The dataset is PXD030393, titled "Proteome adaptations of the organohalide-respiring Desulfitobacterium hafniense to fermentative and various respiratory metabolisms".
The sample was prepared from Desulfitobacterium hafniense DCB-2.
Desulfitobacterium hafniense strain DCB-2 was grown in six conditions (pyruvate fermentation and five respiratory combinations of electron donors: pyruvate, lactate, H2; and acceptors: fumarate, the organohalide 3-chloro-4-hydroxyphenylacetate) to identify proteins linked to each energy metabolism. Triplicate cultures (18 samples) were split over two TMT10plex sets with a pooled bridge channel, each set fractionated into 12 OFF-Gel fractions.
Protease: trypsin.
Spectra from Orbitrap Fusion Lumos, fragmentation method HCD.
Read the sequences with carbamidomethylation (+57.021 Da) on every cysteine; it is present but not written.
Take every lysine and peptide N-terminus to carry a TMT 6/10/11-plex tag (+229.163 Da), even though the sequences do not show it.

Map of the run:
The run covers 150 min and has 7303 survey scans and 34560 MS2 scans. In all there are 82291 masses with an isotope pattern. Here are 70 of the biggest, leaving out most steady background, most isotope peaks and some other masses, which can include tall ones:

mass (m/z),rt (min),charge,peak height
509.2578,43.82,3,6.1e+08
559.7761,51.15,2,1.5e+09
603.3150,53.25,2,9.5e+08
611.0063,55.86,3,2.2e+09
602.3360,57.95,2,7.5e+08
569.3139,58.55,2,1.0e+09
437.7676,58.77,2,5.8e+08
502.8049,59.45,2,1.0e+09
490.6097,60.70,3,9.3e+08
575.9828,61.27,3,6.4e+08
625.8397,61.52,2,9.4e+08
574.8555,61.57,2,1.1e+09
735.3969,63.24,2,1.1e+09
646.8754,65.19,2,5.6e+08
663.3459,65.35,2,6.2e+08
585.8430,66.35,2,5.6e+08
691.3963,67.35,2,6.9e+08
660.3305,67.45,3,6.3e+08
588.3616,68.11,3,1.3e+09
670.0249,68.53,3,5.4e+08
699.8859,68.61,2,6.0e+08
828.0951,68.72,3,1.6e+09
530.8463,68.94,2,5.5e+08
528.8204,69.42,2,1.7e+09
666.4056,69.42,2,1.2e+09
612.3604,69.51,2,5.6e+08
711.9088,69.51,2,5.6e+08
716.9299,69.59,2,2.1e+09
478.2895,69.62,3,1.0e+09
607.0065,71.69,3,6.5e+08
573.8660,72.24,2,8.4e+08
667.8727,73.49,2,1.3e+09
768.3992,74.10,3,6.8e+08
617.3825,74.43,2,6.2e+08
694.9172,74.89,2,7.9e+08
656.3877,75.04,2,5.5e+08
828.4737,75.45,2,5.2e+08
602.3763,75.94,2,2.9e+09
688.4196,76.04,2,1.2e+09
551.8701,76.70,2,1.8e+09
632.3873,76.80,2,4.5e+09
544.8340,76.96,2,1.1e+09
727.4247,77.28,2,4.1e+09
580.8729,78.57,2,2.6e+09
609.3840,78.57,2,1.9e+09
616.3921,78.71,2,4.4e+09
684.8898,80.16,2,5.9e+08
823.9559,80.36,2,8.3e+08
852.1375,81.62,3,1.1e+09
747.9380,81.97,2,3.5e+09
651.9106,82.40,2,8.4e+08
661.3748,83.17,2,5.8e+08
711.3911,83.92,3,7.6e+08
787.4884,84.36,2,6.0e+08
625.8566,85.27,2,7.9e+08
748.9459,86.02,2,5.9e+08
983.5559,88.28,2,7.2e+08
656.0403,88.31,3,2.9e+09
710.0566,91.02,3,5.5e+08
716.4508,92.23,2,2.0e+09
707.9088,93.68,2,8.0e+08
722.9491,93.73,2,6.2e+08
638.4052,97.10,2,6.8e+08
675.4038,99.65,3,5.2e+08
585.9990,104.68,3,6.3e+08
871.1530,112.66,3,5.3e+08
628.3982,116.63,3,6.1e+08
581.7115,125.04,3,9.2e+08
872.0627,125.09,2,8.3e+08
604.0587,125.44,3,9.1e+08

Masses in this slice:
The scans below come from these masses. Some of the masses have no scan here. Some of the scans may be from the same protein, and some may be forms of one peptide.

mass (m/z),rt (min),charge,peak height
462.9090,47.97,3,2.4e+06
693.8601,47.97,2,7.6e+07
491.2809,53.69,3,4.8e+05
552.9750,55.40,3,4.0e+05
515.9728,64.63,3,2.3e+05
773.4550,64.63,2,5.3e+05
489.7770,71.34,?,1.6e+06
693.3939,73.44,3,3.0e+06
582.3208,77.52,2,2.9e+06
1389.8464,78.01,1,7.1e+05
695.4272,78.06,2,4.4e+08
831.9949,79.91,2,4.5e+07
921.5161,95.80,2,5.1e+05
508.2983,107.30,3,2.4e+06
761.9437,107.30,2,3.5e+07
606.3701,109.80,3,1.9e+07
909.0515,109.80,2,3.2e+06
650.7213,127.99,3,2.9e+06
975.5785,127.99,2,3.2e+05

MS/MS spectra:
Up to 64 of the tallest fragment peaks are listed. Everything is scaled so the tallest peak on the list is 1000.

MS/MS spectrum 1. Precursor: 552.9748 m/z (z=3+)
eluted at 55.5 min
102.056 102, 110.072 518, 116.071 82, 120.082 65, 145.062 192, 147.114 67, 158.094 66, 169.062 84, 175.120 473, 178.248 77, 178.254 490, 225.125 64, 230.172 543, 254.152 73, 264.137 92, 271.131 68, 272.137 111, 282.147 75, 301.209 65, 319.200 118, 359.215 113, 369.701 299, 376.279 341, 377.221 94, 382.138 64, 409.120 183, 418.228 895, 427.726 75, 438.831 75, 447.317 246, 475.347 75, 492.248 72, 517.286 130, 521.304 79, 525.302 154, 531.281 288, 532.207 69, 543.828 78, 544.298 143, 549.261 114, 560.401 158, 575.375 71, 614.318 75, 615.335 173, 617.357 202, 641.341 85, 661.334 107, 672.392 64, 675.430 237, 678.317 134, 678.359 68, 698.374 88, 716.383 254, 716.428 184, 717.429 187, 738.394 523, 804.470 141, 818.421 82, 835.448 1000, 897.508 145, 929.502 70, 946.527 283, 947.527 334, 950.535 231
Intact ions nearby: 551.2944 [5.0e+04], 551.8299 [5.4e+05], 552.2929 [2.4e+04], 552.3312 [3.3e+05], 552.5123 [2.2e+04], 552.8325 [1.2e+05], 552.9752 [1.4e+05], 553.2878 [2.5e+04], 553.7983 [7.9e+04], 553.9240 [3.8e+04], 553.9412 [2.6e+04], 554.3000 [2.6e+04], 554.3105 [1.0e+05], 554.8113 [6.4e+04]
Leading candidate: ANEATHEDIAK
Posterior probability: 0.99
From: Ribonucleoside-diphosphate reductase (Dhaf_0267, B8G0R6)
Peak identities:
mz,ion
102.056,Imm-E
110.072,Imm-H
230.172,whole tag
301.209,b1
376.279,y1
382.138,int(HED)
447.317,y2
544.298,b3
549.261,b8++
560.401,y3
615.335,b4
675.430,y4
698.374,b5-H2O
716.383,b5
804.470,y5

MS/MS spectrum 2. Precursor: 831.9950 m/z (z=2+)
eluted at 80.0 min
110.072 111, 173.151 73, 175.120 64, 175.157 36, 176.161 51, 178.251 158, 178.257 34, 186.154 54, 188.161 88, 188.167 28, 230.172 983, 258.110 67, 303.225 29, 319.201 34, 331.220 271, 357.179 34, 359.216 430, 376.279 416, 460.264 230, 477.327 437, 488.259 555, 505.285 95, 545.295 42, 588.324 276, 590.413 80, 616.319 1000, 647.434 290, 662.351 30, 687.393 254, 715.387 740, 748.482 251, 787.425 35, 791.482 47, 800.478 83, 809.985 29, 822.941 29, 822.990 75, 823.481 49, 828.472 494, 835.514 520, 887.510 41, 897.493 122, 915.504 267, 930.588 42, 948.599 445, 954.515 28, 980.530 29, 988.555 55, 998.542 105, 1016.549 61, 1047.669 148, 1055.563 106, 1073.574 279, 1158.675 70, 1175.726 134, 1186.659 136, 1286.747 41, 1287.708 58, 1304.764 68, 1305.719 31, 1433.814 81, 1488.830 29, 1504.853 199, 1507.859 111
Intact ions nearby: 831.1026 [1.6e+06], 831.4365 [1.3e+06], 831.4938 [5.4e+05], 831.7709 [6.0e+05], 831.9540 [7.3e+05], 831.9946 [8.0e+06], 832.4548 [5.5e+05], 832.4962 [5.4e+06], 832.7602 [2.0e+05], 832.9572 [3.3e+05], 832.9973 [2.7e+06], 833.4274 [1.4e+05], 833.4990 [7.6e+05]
Leading candidate: EEQVLSTGITK
Posterior probability: 0.99
From: Ribonucleoside-diphosphate reductase (Dhaf_0267, B8G0R6)
Peak identities:
mz,ion
230.172,whole tag
258.110,int(EQ)
331.220,a1
357.179,int(EQV)
359.216,b1
376.279,y1
460.264,a2
477.327,y2
488.259,b2
588.324,a3
590.413,y3
616.319,b3
647.434,y4
687.393,a4
715.387,b4
748.482,y5
800.478,a5
822.990,parent-H2O++
823.481,parent-NH3++
828.472,b5
835.514,y6
887.510,a6
897.493,b6-H2O
915.504,b6
930.588,y7-H2O
948.599,y7
988.555,a7
998.542,b7-H2O
1016.549,b7
1047.669,y8
1055.563,b8-H2O
1073.574,b8
1175.726,y9
1186.659,b9
1287.708,b10
1304.764,y10

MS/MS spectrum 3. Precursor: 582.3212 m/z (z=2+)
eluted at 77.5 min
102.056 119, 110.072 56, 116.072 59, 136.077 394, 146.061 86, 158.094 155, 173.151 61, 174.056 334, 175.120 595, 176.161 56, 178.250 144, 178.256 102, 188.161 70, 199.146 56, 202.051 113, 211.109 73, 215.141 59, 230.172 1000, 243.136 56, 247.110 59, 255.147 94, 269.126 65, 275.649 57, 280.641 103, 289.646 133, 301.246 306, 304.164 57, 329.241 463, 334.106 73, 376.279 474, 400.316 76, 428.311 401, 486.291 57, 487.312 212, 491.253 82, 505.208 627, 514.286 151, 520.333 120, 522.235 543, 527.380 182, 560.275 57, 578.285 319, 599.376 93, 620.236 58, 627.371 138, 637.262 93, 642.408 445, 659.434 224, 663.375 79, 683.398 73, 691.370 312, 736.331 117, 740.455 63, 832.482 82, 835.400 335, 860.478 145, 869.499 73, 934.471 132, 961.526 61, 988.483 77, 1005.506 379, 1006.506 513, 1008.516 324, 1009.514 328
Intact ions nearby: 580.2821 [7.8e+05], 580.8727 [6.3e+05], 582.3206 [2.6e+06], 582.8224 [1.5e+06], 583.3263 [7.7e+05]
Leading candidate: VVVDW(diox)ER
Posterior probability: 0.90
From: Ribonucleoside-diphosphate reductase (Dhaf_0267, B8G0R6)
Peak identities:
mz,ion
102.056,Imm-E
158.094,y1-NH3
175.120,y1
230.172,whole tag
301.246,a1
304.164,y2
329.241,b1
400.316,a2
428.311,b2
505.208,y3-NH3
522.235,y3
527.380,b3
620.236,y4-NH3
637.262,y4
642.408,b4
736.331,y5
832.482,a5
835.400,y6
860.478,b5

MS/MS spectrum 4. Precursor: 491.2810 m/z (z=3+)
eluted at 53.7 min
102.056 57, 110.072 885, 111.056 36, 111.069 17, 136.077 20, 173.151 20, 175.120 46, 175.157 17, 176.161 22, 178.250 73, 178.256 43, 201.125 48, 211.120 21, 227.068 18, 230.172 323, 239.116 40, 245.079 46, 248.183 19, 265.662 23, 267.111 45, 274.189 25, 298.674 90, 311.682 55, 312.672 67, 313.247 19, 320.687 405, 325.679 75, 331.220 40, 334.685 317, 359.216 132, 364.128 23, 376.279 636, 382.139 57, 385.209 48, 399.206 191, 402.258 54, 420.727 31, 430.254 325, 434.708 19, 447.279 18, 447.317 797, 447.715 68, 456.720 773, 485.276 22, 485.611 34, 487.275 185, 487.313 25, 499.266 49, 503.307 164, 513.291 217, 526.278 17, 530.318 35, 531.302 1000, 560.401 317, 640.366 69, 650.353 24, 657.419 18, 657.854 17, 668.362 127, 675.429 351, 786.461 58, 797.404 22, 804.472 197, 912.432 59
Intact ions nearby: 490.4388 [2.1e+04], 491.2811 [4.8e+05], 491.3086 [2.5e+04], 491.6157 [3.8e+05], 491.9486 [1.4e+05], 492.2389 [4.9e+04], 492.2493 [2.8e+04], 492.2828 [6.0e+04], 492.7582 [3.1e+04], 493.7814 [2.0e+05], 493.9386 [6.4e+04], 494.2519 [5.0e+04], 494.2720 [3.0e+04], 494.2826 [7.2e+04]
Compared with scan 1, the neutral mass is about 185.08 Da lighter. The peaks in common include scan 1's y1, y2, y3, y4 and y5. Shifted by that mass, divided by the ion's charge: that scan's b3 to 359.216 (b1 here), b4 to 430.254 (b2 here), b5 to 531.302 (b3 here), b8++ to 456.720 (b6++ here).
Leading candidate: EATHEDIAK
Posterior probability: 0.99
From: Ribonucleoside-diphosphate reductase (Dhaf_0267, B8G0R6)
Peak identities:
mz,ion
102.056,Imm-E
110.072,Imm-H
211.120,int(TH-CO)
227.068,int(ED-H2O)
230.172,whole tag
239.116,int(TH)
245.079,int(ED)
267.111,int(HE)
325.679,b4-H2O++
331.220,a1
334.685,b4++
359.216,b1
364.128,int(HED-H2O)
376.279,y1
382.139,int(HED)
399.206,b5++
402.258,a2
430.254,b2
447.317,y2
447.715,b6-H2O++
456.720,b6++
485.276,parent-H2O+++
485.611,parent-H2O+++ 13C
503.307,a3
513.291,b3-H2O
531.302,b3
560.401,y3
640.366,a4
650.353,b4-H2O
657.419,y4-H2O
668.362,b4
675.429,y4
786.461,y5-H2O
797.404,b5
804.472,y5
912.432,b6

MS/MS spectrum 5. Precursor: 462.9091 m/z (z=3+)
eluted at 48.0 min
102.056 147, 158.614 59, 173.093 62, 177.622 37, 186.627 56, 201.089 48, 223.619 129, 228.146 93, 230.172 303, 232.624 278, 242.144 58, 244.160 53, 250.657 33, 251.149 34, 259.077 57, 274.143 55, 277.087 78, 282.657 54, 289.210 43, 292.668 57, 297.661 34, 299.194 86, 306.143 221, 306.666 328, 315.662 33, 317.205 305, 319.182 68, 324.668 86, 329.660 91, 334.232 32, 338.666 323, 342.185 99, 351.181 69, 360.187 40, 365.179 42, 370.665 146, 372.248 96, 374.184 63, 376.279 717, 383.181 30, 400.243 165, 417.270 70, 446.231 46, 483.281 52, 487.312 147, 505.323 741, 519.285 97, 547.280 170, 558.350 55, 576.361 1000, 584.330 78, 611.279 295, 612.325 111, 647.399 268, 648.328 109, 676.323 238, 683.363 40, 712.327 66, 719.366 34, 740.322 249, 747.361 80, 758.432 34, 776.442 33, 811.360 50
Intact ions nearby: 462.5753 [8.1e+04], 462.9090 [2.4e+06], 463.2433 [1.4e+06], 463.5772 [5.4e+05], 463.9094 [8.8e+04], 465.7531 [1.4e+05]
Leading candidate: SM(ox)M(ox)EAAEK
Posterior probability: 0.99
From: Ribonucleoside-diphosphate reductase (Dhaf_0267, B8G0R6)
Peak identities:
mz,ion
102.056,Imm-E
173.093,int(EA-CO)
201.089,int(EA)
230.172,whole tag
244.160,y2-H2O++
259.077,int(M(ox)E-H2O)
277.087,int(M(ox)E)
289.210,a1
317.205,b1
376.279,y1
400.243,b2-CH4SO
446.231,b2-H2O
487.312,y2-H2O
505.323,y2
547.280,b3-CH4SO
558.350,y3-H2O
576.361,y3
611.279,b3
647.399,y4
676.323,b4-CH4SO
712.327,a4
740.322,b4
747.361,b5-CH4SO
758.432,y5-H2O
776.442,y5
811.360,b5

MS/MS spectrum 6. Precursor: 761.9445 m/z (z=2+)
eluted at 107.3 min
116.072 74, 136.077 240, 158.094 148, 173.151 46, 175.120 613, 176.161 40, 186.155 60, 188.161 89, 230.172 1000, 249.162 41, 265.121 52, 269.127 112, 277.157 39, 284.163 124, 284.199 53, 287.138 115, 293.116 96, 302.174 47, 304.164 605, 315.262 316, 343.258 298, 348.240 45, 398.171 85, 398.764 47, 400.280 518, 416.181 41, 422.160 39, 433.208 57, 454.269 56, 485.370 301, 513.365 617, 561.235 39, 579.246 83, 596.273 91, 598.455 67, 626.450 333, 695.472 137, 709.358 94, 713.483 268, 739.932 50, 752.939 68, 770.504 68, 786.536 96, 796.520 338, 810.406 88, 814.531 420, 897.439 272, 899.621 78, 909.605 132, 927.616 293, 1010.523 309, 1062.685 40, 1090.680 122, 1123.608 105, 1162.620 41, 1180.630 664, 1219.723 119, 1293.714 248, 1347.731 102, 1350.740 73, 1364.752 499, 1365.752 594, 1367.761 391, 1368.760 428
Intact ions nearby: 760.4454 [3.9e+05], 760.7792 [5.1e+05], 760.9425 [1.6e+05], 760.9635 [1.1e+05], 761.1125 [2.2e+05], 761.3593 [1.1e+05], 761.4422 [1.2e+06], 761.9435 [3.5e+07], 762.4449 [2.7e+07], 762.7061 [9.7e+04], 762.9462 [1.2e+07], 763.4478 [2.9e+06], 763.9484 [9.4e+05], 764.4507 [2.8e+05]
Leading candidate: LGIISTLYEER
Posterior probability: 0.99
From: Ribonucleoside-diphosphate reductase (Dhaf_0267, B8G0R6)
Peak identities:
mz,ion
136.077,Imm-Y
158.094,y1-NH3
175.120,y1
230.172,whole tag
249.162,int(LY-CO)
265.121,int(YE-CO)
277.157,int(LY)
284.163,int(IST-H2O)
284.199,int(GII)
287.138,y2-NH3
293.116,int(YE)
302.174,int(IST)
304.164,y2
315.262,a1
343.258,b1
400.280,b2
416.181,y3-NH3
422.160,int(YEE)
433.208,y3
485.370,a3
513.365,b3
579.246,y4-NH3
596.273,y4
598.455,a4
626.450,b4
695.472,b5-H2O
709.358,y5
713.483,b5
752.939,parent-H2O++
786.536,a6
796.520,b6-H2O
810.406,y6
814.531,b6
897.439,y7
899.621,a7
909.605,b7-H2O
927.616,b7
1010.523,y8
1062.685,a8
1090.680,b8
1123.608,y9
1162.620,y10-H2O
1180.630,y10
1219.723,b9

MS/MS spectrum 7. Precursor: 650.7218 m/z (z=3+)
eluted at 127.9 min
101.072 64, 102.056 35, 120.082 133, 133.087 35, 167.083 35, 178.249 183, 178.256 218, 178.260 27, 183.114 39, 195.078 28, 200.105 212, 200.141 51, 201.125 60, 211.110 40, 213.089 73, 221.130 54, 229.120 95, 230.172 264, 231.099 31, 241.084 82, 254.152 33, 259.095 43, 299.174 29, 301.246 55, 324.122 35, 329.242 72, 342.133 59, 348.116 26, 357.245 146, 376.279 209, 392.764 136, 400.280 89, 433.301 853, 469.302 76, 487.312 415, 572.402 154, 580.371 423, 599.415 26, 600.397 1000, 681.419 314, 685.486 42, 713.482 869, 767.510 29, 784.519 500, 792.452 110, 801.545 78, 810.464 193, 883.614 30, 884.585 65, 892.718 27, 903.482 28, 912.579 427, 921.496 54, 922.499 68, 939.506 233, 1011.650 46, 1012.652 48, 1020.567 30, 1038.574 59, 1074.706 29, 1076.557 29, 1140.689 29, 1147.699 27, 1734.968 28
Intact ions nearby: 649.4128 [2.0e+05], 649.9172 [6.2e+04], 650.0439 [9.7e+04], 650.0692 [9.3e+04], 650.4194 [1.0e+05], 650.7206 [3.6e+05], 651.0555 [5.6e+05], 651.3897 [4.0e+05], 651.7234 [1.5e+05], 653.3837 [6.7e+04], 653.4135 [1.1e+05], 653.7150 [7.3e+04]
Leading candidate: VASIIAQVEETFGK
Posterior probability: 0.99
From: Ribonucleoside-diphosphate reductase (Dhaf_0267, B8G0R6)
Peak identities:
mz,ion
101.072,Imm-Q
102.056,Imm-E
120.082,Imm-F
183.114,int(SI-H2O)
200.105,int(AQ)
201.125,int(SI)
211.110,int(VE-H2O)
213.089,int(ET-H2O)
229.120,int(VE)
230.172,whole tag
231.099,int(ET)
241.084,int(EE-H2O)
259.095,int(EE)
299.174,int(AQV)
301.246,a1
329.242,b1
376.279,y1
400.280,b2
433.301,y2
469.302,b3-H2O
487.312,b3
572.402,a4
580.371,y3
600.397,b4
681.419,y4
685.486,a5
713.482,b5
784.519,b6
792.452,y5-H2O
810.464,y5
884.585,a7
912.579,b7
921.496,y6-H2O
939.506,y6
1011.650,b8
1012.652,b8 13C
1020.567,y7-H2O
1038.574,y7
1140.689,b9

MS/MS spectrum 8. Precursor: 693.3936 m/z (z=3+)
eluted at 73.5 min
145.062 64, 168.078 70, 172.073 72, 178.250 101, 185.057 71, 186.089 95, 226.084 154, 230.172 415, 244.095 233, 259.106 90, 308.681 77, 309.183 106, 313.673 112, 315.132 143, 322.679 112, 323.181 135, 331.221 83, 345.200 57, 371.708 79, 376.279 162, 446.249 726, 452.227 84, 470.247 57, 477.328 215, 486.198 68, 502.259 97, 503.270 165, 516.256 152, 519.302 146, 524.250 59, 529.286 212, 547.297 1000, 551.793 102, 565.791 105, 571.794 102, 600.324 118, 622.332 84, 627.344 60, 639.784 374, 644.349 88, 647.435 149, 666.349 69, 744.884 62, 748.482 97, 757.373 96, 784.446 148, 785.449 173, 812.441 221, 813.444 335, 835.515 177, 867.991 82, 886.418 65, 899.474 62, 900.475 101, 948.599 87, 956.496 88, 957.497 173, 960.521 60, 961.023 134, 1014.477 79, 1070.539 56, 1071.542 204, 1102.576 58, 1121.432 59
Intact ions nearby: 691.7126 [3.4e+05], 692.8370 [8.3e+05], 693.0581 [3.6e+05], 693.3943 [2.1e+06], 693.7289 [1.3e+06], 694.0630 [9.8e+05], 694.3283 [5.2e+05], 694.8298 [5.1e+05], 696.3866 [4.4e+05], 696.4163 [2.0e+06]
Against scan 2, this peptide measures about 415.18 Da heavier. Shared peaks include that scan's y1, y2, y4, y5, y6 and y7.
Leading candidate: DGSREEQVLSTGITK
Posterior probability: 0.99
From: Ribonucleoside-diphosphate reductase (Dhaf_0267, B8G0R6)
Peak identities:
mz,ion
230.172,whole tag
323.181,b4++
345.200,b1
376.279,y1
452.227,b6++
477.328,y2
516.256,b7++
565.791,b8++
622.332,b9++
627.344,b4-H2O
647.435,y4
744.884,b12++
748.482,y5
757.373,b5-NH3
835.515,y6
886.418,b6-NH3
948.599,y7
1014.477,b7-NH3

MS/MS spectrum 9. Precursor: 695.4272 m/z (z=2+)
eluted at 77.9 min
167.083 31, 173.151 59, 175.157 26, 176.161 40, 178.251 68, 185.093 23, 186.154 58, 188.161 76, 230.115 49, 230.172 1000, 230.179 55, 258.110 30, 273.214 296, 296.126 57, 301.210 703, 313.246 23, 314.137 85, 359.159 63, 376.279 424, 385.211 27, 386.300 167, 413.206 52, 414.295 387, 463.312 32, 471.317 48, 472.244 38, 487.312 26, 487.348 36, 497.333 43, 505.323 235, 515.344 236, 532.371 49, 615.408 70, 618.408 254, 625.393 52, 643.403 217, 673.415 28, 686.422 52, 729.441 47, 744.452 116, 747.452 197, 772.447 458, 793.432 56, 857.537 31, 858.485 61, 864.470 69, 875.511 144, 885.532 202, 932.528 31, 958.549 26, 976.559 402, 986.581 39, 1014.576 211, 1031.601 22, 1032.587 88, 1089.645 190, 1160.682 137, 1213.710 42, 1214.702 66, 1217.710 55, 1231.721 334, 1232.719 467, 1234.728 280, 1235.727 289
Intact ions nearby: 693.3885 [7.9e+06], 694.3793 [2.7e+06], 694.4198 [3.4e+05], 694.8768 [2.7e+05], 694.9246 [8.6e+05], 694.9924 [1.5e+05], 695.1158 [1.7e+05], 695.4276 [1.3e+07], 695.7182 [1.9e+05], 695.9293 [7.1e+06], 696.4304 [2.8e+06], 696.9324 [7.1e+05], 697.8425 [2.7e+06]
Leading candidate: AITQELEK
Posterior probability: 0.99
From: Ribonucleoside-diphosphate reductase (Dhaf_0267, B8G0R6)
Peak identities:
mz,ion
230.115,int(TQ)
230.172,whole tag
258.110,int(QE)
273.214,a1
301.210,b1
359.159,int(TQE)
376.279,y1
386.300,a2
414.295,b2
472.244,int(ITQE)
487.312,y2-H2O
487.348,a3
497.333,b3-H2O
505.323,y2
515.344,b3
615.408,a4
618.408,y3
625.393,b4-H2O
643.403,b4
686.422,parent-H2O++
729.441,y4-H2O
744.452,a5
747.452,y4
772.447,b5
857.537,a6
858.485,y5-NH3
875.511,y5
885.532,b6
958.549,y6-H2O
976.559,y6
986.581,a7
1014.576,b7
1089.645,y7

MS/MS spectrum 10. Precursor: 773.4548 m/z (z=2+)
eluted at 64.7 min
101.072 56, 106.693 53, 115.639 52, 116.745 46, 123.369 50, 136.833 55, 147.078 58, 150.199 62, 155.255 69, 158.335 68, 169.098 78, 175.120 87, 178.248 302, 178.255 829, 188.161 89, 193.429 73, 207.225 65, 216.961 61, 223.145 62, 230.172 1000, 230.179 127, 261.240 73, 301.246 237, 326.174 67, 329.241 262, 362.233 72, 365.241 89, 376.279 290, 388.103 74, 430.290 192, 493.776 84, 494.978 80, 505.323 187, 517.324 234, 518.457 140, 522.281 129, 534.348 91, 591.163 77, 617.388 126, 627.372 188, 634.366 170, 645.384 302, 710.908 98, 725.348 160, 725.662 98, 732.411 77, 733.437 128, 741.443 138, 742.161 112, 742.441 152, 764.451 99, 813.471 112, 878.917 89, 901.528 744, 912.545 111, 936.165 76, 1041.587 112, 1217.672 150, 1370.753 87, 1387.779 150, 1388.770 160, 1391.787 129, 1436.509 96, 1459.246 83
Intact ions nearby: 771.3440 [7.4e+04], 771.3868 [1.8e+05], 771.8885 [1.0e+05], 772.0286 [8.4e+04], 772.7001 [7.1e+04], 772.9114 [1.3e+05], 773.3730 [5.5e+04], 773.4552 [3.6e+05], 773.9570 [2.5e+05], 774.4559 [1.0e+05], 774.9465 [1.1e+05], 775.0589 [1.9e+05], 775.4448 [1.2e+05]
Leading candidate: VTSQPAVEEK
Posterior probability: 0.99
From: Ribonucleoside-diphosphate reductase (Dhaf_0267, B8G0R6)
Peak identities:
mz,ion
101.072,Imm-Q
230.172,whole tag
301.246,a1
329.241,b1
376.279,y1
430.290,b2
505.323,y2
517.324,b3
617.388,a4
627.372,b4-H2O
634.366,y3
645.384,b4
733.437,y4
742.441,b5
764.451,parent-H2O++
813.471,b6
901.528,y6
912.545,b7
1041.587,b8
1217.672,y9

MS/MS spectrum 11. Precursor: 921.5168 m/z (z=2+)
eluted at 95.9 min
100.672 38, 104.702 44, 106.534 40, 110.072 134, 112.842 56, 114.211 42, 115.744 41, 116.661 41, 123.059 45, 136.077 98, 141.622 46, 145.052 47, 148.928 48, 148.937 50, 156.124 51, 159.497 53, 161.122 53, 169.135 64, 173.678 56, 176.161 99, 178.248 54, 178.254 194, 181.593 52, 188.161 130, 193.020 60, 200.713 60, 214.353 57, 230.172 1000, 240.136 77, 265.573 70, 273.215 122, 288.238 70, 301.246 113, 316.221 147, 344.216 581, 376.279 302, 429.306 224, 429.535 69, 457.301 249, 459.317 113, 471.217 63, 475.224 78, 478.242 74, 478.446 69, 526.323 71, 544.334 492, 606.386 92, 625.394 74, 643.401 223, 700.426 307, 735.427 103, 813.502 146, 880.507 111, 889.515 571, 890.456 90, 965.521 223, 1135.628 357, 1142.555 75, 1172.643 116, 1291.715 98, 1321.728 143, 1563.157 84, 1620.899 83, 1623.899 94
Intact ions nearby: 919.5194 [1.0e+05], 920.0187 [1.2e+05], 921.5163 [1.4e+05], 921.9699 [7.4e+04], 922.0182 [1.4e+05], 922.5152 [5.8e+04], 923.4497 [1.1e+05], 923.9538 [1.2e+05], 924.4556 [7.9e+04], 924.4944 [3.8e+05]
Leading candidate: NISVGITEEFM(ox)K
Posterior probability: 0.99
From: Ribonucleoside-diphosphate reductase (Dhaf_0267, B8G0R6)
Peak identities:
mz,ion
230.172,whole tag
316.221,a1
344.216,b1
376.279,y1
429.306,a2
457.301,b2
459.317,y2-CH4SO
526.323,b3-H2O
544.334,b3
606.386,y3-CH4SO
625.394,b4-H2O
643.401,b4
700.426,b5
735.427,y4-CH4SO
889.515,parent-CH4SO++
965.521,y6-CH4SO
1135.628,y8-CH4SO
1172.643,b9
1321.728,y10-CH4SO

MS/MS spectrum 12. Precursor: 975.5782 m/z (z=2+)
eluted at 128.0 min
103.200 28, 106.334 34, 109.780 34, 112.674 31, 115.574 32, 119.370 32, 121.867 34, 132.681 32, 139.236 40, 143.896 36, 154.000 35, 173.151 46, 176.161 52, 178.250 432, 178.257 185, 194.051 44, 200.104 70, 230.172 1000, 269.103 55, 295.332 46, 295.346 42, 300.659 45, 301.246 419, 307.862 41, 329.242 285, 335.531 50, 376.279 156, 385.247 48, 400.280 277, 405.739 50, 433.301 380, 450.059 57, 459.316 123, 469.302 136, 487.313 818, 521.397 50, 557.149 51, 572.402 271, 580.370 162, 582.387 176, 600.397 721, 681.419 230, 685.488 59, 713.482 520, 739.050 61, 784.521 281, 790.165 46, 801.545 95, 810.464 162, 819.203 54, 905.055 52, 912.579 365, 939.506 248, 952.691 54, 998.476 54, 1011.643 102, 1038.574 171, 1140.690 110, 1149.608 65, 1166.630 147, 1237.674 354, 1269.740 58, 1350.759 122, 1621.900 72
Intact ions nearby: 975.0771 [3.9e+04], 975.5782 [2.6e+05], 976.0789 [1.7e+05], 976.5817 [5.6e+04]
Same neutral mass as scan 7, in a different charge state and at about the same time. Shared peaks include scan 7's b9, y1, y2, y3, y4, y5, y6 and y7.
Leading candidate: VASIIAQVEETFGK
Posterior probability: 0.99
From: Ribonucleoside-diphosphate reductase (Dhaf_0267, B8G0R6)
Peak identities:
mz,ion
200.104,int(AQ)
230.172,whole tag
301.246,a1
329.242,b1
376.279,y1
385.247,int(ASII)
400.280,b2
433.301,y2
459.316,a3
469.302,b3-H2O
487.313,b3
572.402,a4
580.370,y3
582.387,b4-H2O
600.397,b4
681.419,y4
685.488,a5
713.482,b5
784.521,b6
810.464,y5
912.579,b7
939.506,y6
1011.643,b8
1038.574,y7
1140.690,b9
1149.608,y8-NH3
1166.630,y8
1237.674,y9
1269.740,b10
1350.759,y10
1621.900,y13

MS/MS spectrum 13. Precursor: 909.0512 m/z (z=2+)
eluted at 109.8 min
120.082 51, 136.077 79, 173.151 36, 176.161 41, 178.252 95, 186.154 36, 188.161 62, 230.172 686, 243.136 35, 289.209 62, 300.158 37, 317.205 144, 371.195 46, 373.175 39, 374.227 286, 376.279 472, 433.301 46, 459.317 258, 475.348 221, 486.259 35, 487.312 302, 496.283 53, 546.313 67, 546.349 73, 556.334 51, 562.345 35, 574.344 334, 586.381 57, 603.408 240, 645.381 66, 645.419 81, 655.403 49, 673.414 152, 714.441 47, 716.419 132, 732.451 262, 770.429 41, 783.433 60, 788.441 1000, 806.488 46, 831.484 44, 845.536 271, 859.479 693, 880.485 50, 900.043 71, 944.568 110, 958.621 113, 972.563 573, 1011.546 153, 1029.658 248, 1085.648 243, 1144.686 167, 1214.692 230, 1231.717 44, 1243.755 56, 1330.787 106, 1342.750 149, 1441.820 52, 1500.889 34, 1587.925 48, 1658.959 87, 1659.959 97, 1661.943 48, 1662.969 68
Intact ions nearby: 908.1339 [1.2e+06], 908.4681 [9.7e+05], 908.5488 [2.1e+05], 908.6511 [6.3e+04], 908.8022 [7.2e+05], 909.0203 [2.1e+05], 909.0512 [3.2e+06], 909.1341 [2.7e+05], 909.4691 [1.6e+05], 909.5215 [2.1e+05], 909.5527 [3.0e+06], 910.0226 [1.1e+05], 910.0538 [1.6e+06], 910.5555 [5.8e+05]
Leading candidate: SGISVDAIIEQVK
Posterior probability: 0.99
From: Ribonucleoside-diphosphate reductase (Dhaf_0267, B8G0R6)
Peak identities:
mz,ion
230.172,whole tag
243.136,int(IE)
289.209,a1
300.158,int(DAI)
317.205,b1
371.195,int(IEQ)
373.175,int(SVDA)
374.227,b2
376.279,y1
459.317,a3
475.348,y2
487.312,b3
546.349,a4
556.334,b4-H2O
574.344,b4
586.381,y3-NH3
603.408,y3
645.419,a5
655.403,b5-H2O
673.414,b5
714.441,y4-H2O
732.451,y4
770.429,b6-H2O
788.441,b6
831.484,a7
845.536,y5
859.479,b7
900.043,parent-H2O++
944.568,a8
958.621,y6
972.563,b8
1029.658,y7
1085.648,b9
1144.686,y8
1214.692,b10
1243.755,y9
1330.787,y10
1342.750,b11
1441.820,b12
1500.889,y12
Apparently also in the isolation window: AGSTVAYADNFNAIVEFCEGK, charge 3, m/z 907.80; its peaks: y2 433.301, b4 546.313, y3 562.345, b5 645.381, b6 716.419

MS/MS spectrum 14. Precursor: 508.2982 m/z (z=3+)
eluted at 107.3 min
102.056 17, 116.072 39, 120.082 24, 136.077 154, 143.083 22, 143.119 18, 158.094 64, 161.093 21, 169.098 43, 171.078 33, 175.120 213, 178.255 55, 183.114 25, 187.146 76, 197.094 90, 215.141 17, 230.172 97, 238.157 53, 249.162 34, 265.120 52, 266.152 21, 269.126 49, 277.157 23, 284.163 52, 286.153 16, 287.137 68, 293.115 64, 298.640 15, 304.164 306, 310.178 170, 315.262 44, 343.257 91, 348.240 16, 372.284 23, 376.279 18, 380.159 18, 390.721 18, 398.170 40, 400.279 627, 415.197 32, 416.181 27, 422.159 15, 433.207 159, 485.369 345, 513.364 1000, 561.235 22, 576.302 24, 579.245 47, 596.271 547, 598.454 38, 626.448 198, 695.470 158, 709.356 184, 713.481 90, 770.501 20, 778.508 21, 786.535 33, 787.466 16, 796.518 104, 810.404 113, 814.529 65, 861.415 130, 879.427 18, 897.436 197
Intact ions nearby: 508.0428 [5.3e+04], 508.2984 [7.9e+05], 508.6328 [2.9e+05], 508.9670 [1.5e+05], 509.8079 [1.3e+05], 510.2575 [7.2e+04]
Same neutral mass as scan 6, in a different charge state and at about the same time. The peaks in common include that scan's b6, y1, y2, y3, y4, y5, y6 and y7.
Leading candidate: LGIISTLYEER
Posterior probability: 0.99
From: Ribonucleoside-diphosphate reductase (Dhaf_0267, B8G0R6)
Peak identities:
mz,ion
102.056,Imm-E
136.077,Imm-Y
158.094,y1-NH3
175.120,y1
187.146,int(TL-CO)
215.141,int(TL)
230.172,whole tag
249.162,int(LY-CO)
265.120,int(YE-CO)
277.157,int(LY)
286.153,y2-H2O
287.137,y2-NH3
293.115,int(YE)
298.640,y4++
304.164,y2
315.262,a1
343.257,b1
372.284,a2
400.279,b2
415.197,y3-H2O
416.181,y3-NH3
422.159,int(YEE)
433.207,y3
485.369,a3
513.364,b3
579.245,y4-NH3
596.271,y4
598.454,a4
626.448,b4
695.470,b5-H2O
709.356,y5
713.481,b5
786.535,a6
796.518,b6-H2O
810.404,y6
814.529,b6
879.427,y7-H2O
897.436,y7

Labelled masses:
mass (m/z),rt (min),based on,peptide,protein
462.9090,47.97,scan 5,SM(ox)M(ox)EAAEK,Ribonucleoside-diphosphate reductase (B8G0R6)
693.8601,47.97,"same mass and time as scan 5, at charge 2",SM(ox)M(ox)EAAEK,Ribonucleoside-diphosphate reductase (B8G0R6)
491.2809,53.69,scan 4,EATHEDIAK,Ribonucleoside-diphosphate reductase (B8G0R6)
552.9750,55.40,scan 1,ANEATHEDIAK,Ribonucleoside-diphosphate reductase (B8G0R6)
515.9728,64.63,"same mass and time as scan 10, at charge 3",VTSQPAVEEK,Ribonucleoside-diphosphate reductase (B8G0R6)
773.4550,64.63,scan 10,VTSQPAVEEK,Ribonucleoside-diphosphate reductase (B8G0R6)
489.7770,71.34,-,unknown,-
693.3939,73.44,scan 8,DGSREEQVLSTGITK,Ribonucleoside-diphosphate reductase (B8G0R6)
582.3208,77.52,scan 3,VVVDW(diox)ER,Ribonucleoside-diphosphate reductase (B8G0R6)
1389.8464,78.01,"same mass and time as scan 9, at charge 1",AITQELEK,Ribonucleoside-diphosphate reductase (B8G0R6)
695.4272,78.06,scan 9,AITQELEK,Ribonucleoside-diphosphate reductase (B8G0R6)
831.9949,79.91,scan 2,EEQVLSTGITK,Ribonucleoside-diphosphate reductase (B8G0R6)
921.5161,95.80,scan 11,NISVGITEEFM(ox)K,Ribonucleoside-diphosphate reductase (B8G0R6)
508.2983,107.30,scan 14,LGIISTLYEER,Ribonucleoside-diphosphate reductase (B8G0R6)
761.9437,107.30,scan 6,LGIISTLYEER,Ribonucleoside-diphosphate reductase (B8G0R6)
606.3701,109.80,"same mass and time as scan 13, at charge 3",SGISVDAIIEQVK,Ribonucleoside-diphosphate reductase (B8G0R6)
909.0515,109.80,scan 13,SGISVDAIIEQVK,Ribonucleoside-diphosphate reductase (B8G0R6)
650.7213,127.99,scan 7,VASIIAQVEETFGK,Ribonucleoside-diphosphate reductase (B8G0R6)
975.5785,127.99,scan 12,VASIIAQVEETFGK,Ribonucleoside-diphosphate reductase (B8G0R6)

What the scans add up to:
- Scans 1, 2, 3, 4, 5, 6, 7, 8, 9, 10, 11, 12, 13 and 14: 12 peptides of Ribonucleoside-diphosphate reductase (Dhaf_0267, B8G0R6). These scans cover residues 47-60, 206-217, 427-434, 480-487, 537-547, 679-685, 907-917, 935-949, 1040-1052 and 1094-1103 of its 1153 residues.